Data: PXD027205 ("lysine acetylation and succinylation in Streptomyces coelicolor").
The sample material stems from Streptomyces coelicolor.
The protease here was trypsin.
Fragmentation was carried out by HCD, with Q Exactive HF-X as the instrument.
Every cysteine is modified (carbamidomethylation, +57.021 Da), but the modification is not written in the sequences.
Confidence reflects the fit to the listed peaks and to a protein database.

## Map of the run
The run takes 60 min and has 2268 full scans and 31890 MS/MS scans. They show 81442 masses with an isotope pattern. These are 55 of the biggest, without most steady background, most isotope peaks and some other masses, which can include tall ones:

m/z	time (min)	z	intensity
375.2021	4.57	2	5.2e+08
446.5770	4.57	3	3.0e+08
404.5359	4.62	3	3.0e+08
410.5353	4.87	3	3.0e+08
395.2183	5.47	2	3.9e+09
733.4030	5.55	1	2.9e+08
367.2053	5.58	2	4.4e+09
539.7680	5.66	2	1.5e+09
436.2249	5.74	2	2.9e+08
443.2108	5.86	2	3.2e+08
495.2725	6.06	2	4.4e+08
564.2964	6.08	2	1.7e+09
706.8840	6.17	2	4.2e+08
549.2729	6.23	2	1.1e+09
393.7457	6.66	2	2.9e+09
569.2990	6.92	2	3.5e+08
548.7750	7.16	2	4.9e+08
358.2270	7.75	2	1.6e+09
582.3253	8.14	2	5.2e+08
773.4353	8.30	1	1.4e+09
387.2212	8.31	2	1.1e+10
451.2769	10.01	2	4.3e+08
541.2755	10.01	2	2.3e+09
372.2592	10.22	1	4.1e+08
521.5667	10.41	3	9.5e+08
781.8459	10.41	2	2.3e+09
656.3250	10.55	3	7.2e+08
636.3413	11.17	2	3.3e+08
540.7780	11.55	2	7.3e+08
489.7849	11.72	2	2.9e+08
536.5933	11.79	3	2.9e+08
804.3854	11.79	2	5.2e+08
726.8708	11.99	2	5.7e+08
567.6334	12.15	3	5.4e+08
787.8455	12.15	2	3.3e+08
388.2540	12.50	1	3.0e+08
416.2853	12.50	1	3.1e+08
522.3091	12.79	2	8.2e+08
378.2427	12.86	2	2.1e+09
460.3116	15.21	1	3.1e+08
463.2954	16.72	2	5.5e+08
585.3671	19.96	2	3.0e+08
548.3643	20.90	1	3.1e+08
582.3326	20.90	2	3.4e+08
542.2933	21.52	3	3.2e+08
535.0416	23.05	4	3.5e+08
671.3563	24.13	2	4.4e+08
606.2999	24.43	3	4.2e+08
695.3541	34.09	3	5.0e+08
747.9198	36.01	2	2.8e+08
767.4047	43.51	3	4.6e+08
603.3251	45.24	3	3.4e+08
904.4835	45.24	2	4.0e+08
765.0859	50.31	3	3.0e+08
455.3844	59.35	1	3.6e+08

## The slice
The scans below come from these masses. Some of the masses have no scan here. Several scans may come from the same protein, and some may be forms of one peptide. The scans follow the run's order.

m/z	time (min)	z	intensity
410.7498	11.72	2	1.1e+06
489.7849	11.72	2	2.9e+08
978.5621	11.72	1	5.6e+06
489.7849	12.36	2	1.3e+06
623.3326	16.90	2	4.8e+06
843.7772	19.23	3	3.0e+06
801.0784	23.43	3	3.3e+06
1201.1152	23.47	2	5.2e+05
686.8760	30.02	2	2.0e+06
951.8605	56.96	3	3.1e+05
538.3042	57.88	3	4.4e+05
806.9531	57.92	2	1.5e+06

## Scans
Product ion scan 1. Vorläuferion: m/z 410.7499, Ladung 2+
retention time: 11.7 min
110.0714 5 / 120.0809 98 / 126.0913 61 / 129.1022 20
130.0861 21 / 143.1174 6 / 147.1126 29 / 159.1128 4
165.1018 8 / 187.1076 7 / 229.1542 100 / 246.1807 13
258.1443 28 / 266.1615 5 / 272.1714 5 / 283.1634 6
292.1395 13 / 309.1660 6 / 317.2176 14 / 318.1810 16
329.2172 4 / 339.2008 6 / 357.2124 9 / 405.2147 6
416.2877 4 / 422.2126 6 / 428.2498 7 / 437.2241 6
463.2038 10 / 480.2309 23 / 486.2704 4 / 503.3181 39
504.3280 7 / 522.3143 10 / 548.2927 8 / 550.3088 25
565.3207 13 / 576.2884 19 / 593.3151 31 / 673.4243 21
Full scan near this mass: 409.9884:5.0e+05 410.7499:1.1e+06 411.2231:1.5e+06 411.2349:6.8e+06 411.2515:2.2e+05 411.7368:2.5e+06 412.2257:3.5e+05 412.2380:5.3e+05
Best candidate: FK[Acetyl]SVAVK, 0.99
Annotation: 147.1126 [y1], 246.1807 [y2], 317.2176 [y3], 416.2877 [y4], 503.3181 [y5], 673.4243 [y6], 318.1810 [b2], 405.2147 [b3], 129.1022 [y1-H2O], 130.0861 [y1-NH3], 229.1542 [y2-NH3], 486.2704 [b4-H2O], 159.1128 [int. SV-CO], 187.1076 [int. SV], 258.1443 [int. K[Acetyl]S], 339.2008 [int. K[Acetyl]SV-H2O], 357.2124 [int. K[Acetyl]SV], 428.2498 [int. K[Acetyl]SVA], 120.0809 [immonium F], 126.0913 [immonium K(ac)-NH3], 143.1174 [immonium K(ac)]

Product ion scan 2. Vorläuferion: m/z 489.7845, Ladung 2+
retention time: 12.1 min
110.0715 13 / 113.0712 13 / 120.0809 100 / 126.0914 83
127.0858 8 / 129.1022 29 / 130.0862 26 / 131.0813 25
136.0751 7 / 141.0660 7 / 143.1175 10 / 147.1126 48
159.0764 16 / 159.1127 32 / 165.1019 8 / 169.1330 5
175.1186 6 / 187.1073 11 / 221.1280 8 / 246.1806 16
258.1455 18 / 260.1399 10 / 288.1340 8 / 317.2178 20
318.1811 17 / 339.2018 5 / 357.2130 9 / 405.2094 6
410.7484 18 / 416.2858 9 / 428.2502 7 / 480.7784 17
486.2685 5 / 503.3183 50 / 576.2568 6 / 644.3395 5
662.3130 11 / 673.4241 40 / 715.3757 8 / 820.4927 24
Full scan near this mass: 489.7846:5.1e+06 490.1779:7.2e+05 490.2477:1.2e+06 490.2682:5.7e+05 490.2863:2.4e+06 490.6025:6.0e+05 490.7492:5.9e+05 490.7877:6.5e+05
Against scan 1, this peptide measures about 158.07 Da heavier. The two peak together, so the shorter may have broken off the longer in the ion source. Shared peaks include that scan's y1, y2, y3, y4, y5 and y6.
Best candidate: GTFK[Acetyl]SVAVK, 0.99
Annotation: 147.1126 [y1], 246.1806 [y2], 317.2178 [y3], 416.2858 [y4], 503.3183 [y5], 673.4241 [y6], 820.4927 [y7], 410.7484 [y7²⁺], 159.0764 [b2], 129.1022 [y1-H2O], 130.0862 [y1-NH3], 141.0660 [b2-H2O], 288.1340 [b3-H2O], 644.3395 [b6-H2O], 715.3757 [b7-H2O], 131.0813 [a2], 480.7784 [p-H2O²⁺], 159.1127 [int. SV-CO], 187.1073 [int. SV], 258.1455 [int. K[Acetyl]S], 318.1811 [int. FK[Acetyl]], 339.2018 [int. K[Acetyl]SV-H2O], 357.2130 [int. K[Acetyl]SV], 405.2094 [int. FK[Acetyl]S], 428.2502 [int. K[Acetyl]SVA], 120.0809 [immonium F], 126.0914 [immonium K(ac)-NH3], 143.1175 [immonium K(ac)]

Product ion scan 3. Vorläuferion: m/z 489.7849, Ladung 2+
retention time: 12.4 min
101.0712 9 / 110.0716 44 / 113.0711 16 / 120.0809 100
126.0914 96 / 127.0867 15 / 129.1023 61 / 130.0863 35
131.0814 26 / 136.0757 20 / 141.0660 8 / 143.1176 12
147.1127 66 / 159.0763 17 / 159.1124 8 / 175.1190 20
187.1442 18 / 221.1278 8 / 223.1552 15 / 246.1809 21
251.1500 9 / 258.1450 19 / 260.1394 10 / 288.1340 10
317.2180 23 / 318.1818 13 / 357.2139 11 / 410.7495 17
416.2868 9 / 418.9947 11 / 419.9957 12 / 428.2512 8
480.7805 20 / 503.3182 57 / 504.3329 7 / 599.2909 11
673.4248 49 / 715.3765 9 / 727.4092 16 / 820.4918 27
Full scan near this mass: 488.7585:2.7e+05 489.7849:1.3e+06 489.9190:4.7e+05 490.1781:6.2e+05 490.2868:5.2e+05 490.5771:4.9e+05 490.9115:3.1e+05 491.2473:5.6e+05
The same precursor as scan 2 and at about the same time. Shared peaks include that scan's y1, y2, y3, y4, y5, y6, y7 and y7²⁺.
Best candidate: GTFK[Acetyl]SVAVK, 0.99
Annotation: 147.1127 [y1], 246.1809 [y2], 317.2180 [y3], 416.2868 [y4], 503.3182 [y5], 673.4248 [y6], 820.4918 [y7], 410.7495 [y7²⁺], 159.0763 [b2], 129.1023 [y1-H2O], 130.0863 [y1-NH3], 141.0660 [b2-H2O], 288.1340 [b3-H2O], 715.3765 [b7-H2O], 131.0814 [a2], 480.7805 [p-H2O²⁺], 258.1450 [int. K[Acetyl]S], 318.1818 [int. FK[Acetyl]], 357.2139 [int. K[Acetyl]SV], 428.2512 [int. K[Acetyl]SVA], 120.0809 [immonium F], 126.0914 [immonium K(ac)-NH3], 143.1176 [immonium K(ac)]

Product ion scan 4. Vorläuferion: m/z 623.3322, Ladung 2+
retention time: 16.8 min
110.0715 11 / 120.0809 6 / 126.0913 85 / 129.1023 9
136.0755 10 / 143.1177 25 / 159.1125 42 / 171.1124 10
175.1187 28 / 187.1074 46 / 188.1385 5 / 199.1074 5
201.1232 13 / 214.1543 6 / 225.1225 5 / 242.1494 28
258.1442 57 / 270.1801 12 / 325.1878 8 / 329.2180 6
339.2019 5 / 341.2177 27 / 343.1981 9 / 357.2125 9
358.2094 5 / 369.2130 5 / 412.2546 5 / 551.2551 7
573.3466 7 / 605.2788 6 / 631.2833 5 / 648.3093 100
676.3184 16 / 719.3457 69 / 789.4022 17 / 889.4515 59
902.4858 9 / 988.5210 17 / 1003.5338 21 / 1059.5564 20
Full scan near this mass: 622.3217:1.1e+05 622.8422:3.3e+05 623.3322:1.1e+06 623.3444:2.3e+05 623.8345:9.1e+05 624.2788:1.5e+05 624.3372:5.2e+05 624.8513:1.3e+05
Best candidate: SVAVK[Acetyl]APGFGDR, 0.99
Annotation: 175.1187 [y1], 551.2551 [y5], 648.3093 [y6], 719.3457 [y7], 889.4515 [y8], 988.5210 [y9], 1059.5564 [y10], 187.1074 [b2], 258.1442 [b3], 357.2125 [b4], 631.2833 [y6-NH3], 339.2019 [b4-H2O], 159.1125 [a2], 329.2180 [a4], 171.1124 [int. VA], 214.1543 [int. K[Acetyl]A-CO], 242.1494 [int. K[Acetyl]A], 270.1801 [int. VK[Acetyl]], 341.2177 [int. AVK[Acetyl]], 412.2546 [int. AVK[Acetyl]A], 120.0809 [immonium F], 126.0913 [immonium K(ac)-NH3], 143.1177 [immonium K(ac)]

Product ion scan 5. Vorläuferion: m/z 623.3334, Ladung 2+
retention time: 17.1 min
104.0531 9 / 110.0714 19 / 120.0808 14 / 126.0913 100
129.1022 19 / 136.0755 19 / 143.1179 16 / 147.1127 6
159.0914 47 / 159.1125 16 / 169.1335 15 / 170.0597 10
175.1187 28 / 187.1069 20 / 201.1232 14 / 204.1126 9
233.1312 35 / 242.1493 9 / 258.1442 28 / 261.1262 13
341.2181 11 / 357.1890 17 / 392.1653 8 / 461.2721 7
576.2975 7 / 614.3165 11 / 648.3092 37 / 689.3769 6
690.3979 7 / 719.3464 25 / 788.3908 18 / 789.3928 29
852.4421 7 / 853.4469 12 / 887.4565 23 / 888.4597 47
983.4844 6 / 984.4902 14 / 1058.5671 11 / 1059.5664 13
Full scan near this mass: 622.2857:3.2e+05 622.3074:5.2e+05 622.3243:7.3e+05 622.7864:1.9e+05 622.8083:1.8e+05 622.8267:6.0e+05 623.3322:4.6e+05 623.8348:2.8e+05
Same precursor as scan 4 and at about the same time. Shared peaks include scan 4's b2, b3, y1, y6, y7 and y10.
Best candidate: SVAVK[Acetyl]APGFGDR, 0.90
Annotation: 175.1187 [y1], 648.3092 [y6], 719.3464 [y7], 1059.5664 [y10], 187.1069 [b2], 258.1442 [b3], 159.1125 [a2], 341.2181 [int. AVK[Acetyl]], 120.0808 [immonium F], 126.0913 [immonium K(ac)-NH3], 143.1179 [immonium K(ac)]

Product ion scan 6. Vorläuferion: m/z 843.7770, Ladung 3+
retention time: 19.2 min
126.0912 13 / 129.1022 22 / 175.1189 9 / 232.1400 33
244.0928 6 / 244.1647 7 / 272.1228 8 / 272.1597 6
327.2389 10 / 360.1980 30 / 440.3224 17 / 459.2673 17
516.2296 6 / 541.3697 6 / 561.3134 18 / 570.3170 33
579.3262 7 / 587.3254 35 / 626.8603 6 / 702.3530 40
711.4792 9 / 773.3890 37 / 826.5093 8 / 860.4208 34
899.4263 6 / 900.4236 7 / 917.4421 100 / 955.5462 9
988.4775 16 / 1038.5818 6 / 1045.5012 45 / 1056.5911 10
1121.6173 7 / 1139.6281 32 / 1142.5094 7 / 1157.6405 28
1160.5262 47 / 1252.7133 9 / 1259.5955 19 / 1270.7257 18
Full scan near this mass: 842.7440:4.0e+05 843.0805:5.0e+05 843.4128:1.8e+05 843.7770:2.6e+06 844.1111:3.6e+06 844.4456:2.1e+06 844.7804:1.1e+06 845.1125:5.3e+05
Best candidate: KVVITK[Acetyl]DETTIVDGAGSADQVQGR, 0.99
Annotation: 175.1189 [y1], 232.1400 [y2], 360.1980 [y3], 459.2673 [y4], 587.3254 [y5], 702.3530 [y6], 773.3890 [y7], 860.4208 [y8], 917.4421 [y9], 988.4775 [y10], 1045.5012 [y11], 1160.5262 [y12], 1259.5955 [y13], 327.2389 [b3], 440.3224 [b4], 541.3697 [b5], 711.4792 [b6], 826.5093 [b7], 955.5462 [b8], 1056.5911 [b9], 1157.6405 [b10], 579.3262 [b10²⁺], 1270.7257 [b11], 899.4263 [y9-H2O], 900.4236 [y9-NH3], 1142.5094 [y12-H2O], 1038.5818 [b9-H2O], 1139.6281 [b10-H2O], 570.3170 [b10-H2O²⁺], 1252.7133 [b11-H2O], 626.8603 [b11-H2O²⁺], 244.0928 [int. DQ], 244.1647 [int. TK[Acetyl]-CO], 272.1228 [int. VDG], 272.1597 [int. TK[Acetyl]], 516.2296 [int. TK[Acetyl]DE], 126.0912 [immonium K(ac)-NH3]

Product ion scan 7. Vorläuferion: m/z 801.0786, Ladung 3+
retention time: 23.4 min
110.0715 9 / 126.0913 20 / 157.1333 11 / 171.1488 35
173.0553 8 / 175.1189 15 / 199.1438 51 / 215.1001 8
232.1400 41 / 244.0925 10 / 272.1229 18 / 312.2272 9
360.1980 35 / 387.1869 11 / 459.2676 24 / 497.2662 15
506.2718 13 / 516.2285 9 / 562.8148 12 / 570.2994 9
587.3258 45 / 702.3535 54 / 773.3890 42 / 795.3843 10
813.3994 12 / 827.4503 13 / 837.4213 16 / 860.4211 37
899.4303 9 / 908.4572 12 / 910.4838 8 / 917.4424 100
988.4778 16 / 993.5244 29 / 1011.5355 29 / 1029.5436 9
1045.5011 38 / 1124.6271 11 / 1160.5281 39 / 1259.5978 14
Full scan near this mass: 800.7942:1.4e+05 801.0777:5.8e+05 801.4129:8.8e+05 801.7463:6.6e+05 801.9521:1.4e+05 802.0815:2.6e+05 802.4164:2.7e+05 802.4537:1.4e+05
Compared with scan 6, the neutral mass is about 128.10 Da lighter. Shared peaks include scan 6's y6, y7, y8, y9, y10, y11, y12 and y13. Moved by the same mass: that scan's b3 to 199.1438 (b2 here), b4 to 312.2272 (b3 here), b8 to 827.4503 (b7 here), b10 to 1029.5436 (b9 here).
Best candidate: VVITK[Acetyl]DETTIVDGAGSADQVQGR, 0.99
Annotation: 175.1189 [y1], 232.1400 [y2], 360.1980 [y3], 459.2676 [y4], 587.3258 [y5], 702.3535 [y6], 773.3890 [y7], 860.4211 [y8], 917.4424 [y9], 988.4778 [y10], 1045.5011 [y11], 1160.5281 [y12], 1259.5978 [y13], 199.1438 [b2], 312.2272 [b3], 827.4503 [b7], 1029.5436 [b9], 570.2994 [y5-NH3], 899.4303 [y9-H2O], 910.4838 [b8-H2O], 1011.5355 [b9-H2O], 506.2718 [b9-H2O²⁺], 1124.6271 [b10-H2O], 562.8148 [b10-H2O²⁺], 171.1488 [a2], 173.0553 [int. DG], 215.1001 [int. VD], 244.0925 [int. DQ], 272.1229 [int. VDG], 387.1869 [int. TK[Acetyl]D], 516.2285 [int. TK[Acetyl]DE], 126.0913 [immonium K(ac)-NH3]

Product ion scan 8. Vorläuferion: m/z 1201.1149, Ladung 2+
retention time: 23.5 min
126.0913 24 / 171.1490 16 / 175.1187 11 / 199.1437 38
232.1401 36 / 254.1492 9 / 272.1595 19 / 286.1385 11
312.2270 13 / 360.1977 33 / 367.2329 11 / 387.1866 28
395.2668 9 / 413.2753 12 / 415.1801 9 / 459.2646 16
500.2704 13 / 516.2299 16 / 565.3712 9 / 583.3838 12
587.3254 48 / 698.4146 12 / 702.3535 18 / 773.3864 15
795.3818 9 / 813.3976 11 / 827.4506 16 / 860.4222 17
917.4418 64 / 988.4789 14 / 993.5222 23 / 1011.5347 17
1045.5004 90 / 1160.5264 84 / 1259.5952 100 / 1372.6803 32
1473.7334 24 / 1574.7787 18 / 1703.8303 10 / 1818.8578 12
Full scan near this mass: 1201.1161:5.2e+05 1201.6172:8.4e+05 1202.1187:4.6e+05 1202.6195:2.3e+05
Same neutral mass as scan 7, at another charge and at about the same time. Shared peaks include that scan's y6, y7, y8, y9, y10, y11, y12 and y13.
Best candidate: VVITK[Acetyl]DETTIVDGAGSADQVQGR, 0.99
Annotation: 175.1187 [y1], 232.1401 [y2], 360.1977 [y3], 459.2646 [y4], 587.3254 [y5], 702.3535 [y6], 773.3864 [y7], 860.4222 [y8], 917.4418 [y9], 988.4789 [y10], 1045.5004 [y11], 1160.5264 [y12], 1259.5952 [y13], 1372.6803 [y14], 1473.7334 [y15], 1574.7787 [y16], 1703.8303 [y17], 1818.8578 [y18], 199.1437 [b2], 312.2270 [b3], 413.2753 [b4], 583.3838 [b5], 827.4506 [b7], 395.2668 [b4-H2O], 565.3712 [b5-H2O], 1011.5347 [b9-H2O], 171.1490 [a2], 254.1492 [int. TK[Acetyl]-H2O], 272.1595 [int. TK[Acetyl]], 286.1385 [int. K[Acetyl]D], 387.1866 [int. TK[Acetyl]D], 415.1801 [int. K[Acetyl]DE], 500.2704 [int. ITK[Acetyl]D], 516.2299 [int. TK[Acetyl]DE], 126.0913 [immonium K(ac)-NH3]

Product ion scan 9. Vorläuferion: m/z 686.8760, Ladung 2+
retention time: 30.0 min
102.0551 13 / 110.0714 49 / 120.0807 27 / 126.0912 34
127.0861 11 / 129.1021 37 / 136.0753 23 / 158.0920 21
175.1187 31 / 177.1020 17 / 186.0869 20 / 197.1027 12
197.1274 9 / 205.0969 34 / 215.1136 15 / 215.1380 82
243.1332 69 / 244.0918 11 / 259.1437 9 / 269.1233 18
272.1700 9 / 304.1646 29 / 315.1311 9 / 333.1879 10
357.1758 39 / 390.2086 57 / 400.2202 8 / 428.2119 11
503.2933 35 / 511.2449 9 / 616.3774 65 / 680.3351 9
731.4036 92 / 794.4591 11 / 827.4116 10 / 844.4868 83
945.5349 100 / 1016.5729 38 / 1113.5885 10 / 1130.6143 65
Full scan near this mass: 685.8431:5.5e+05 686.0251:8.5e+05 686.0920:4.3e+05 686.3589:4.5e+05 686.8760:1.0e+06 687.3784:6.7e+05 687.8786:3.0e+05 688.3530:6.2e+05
Best candidate: LENATLDLLGSAR, 0.99
Annotation: 175.1187 [y1], 333.1879 [y3], 390.2086 [y4], 503.2933 [y5], 616.3774 [y6], 731.4036 [y7], 844.4868 [y8], 945.5349 [y9], 1016.5729 [y10], 1130.6143 [y11], 243.1332 [b2], 357.1758 [b3], 428.2119 [b4], 158.0920 [y1-NH3], 1113.5885 [y11-NH3], 511.2449 [b5-H2O], 215.1380 [a2], 400.2202 [a4], 186.0869 [int. NA], 244.0918 [int. EN], 315.1311 [int. ENA], 102.0551 [immonium E]

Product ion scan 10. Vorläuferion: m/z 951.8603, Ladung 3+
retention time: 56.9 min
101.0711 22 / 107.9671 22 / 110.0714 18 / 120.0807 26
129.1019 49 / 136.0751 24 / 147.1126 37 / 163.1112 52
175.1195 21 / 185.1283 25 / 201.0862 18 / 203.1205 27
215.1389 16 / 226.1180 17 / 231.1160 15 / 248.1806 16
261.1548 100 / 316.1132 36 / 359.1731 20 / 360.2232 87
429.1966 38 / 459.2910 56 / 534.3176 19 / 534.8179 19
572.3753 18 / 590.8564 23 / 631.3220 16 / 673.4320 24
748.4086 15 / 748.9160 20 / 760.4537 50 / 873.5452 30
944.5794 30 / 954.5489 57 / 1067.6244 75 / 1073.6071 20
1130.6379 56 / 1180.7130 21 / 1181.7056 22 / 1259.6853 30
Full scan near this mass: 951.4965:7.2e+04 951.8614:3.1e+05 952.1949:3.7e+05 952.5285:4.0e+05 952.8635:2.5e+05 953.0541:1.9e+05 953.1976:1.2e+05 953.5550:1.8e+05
Best candidate: VMQSGKPLLIIAEDVEGEALSTLVVNK, 0.99
Annotation: 147.1126 [y1], 261.1548 [y2], 360.2232 [y3], 459.2910 [y4], 572.3753 [y5], 673.4320 [y6], 760.4537 [y7], 873.5452 [y8], 944.5794 [y9], 1073.6071 [y10], 1130.6379 [y11], 1259.6853 [y12], 231.1160 [b2], 359.1731 [b3], 631.3220 [b6], 954.5489 [b9], 1067.6244 [b10], 534.3176 [b10²⁺], 1180.7130 [b11], 590.8564 [b11²⁺], 748.4086 [b14²⁺], 129.1019 [y1-H2O], 203.1205 [a2], 185.1283 [int. IA], 201.0862 [int. AE], 215.1389 [int. TL], 316.1132 [int. AED], 429.1966 [int. IAED], 101.0711 [immonium Q], 534.8179 [b10²⁺ M+1], 748.9160 [b14²⁺ M+1]

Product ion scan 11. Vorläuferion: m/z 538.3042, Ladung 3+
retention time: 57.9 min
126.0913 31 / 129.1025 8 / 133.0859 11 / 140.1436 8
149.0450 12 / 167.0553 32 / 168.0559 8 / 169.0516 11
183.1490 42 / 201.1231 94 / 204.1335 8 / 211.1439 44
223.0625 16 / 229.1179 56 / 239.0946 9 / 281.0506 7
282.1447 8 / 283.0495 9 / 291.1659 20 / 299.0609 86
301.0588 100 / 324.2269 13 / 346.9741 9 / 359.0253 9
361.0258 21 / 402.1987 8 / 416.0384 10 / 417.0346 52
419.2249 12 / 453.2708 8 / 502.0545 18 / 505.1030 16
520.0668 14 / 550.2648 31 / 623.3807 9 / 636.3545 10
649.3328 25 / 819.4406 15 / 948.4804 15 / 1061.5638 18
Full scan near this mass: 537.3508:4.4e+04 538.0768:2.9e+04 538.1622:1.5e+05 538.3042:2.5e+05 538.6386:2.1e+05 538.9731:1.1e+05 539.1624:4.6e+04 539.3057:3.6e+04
Best candidate: DLLPLLEK[Acetyl]VMQSGK, 0.99
Annotation: 204.1335 [y2], 291.1659 [y3], 419.2249 [y4], 550.2648 [y5], 649.3328 [y6], 819.4406 [y7], 948.4804 [y8], 1061.5638 [y9], 636.3545 [y11²⁺], 229.1179 [b2], 129.1025 [y1-H2O], 402.1987 [y4-NH3], 201.1231 [a2], 324.2269 [int. LLP], 453.2708 [int. PLLE], 126.0913 [immonium K(ac)-NH3]

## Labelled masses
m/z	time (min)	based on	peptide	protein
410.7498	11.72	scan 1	FK[Acetyl]SVAVK	groEL2
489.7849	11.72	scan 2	GTFK[Acetyl]SVAVK	groEL2
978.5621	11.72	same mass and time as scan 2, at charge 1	GTFK[Acetyl]SVAVK	groEL2
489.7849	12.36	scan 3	GTFK[Acetyl]SVAVK	groEL2
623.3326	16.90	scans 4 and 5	SVAVK[Acetyl]APGFGDR	groEL2
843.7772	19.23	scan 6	KVVITK[Acetyl]DETTIVDGAGSADQVQGR	groEL2
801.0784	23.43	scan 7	VVITK[Acetyl]DETTIVDGAGSADQVQGR	groEL2
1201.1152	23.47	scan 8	VVITK[Acetyl]DETTIVDGAGSADQVQGR	groEL2
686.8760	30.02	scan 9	LENATLDLLGSAR	groEL2
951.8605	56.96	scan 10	VMQSGKPLLIIAEDVEGEALSTLVVNK	groEL2
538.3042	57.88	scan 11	DLLPLLEK[Acetyl]VMQSGK	groEL2
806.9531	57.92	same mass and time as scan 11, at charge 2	DLLPLLEK[Acetyl]VMQSGK	groEL2

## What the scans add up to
- Scans 1, 2, 3, 4, 5, 6, 7, 8, 9, 10 and 11: 8 peptides of Chaperonin GroEL 2 (groEL2, Q9KXU5). These scans cover residues 230-264, 267-282 and 307-343 of its 541 residues.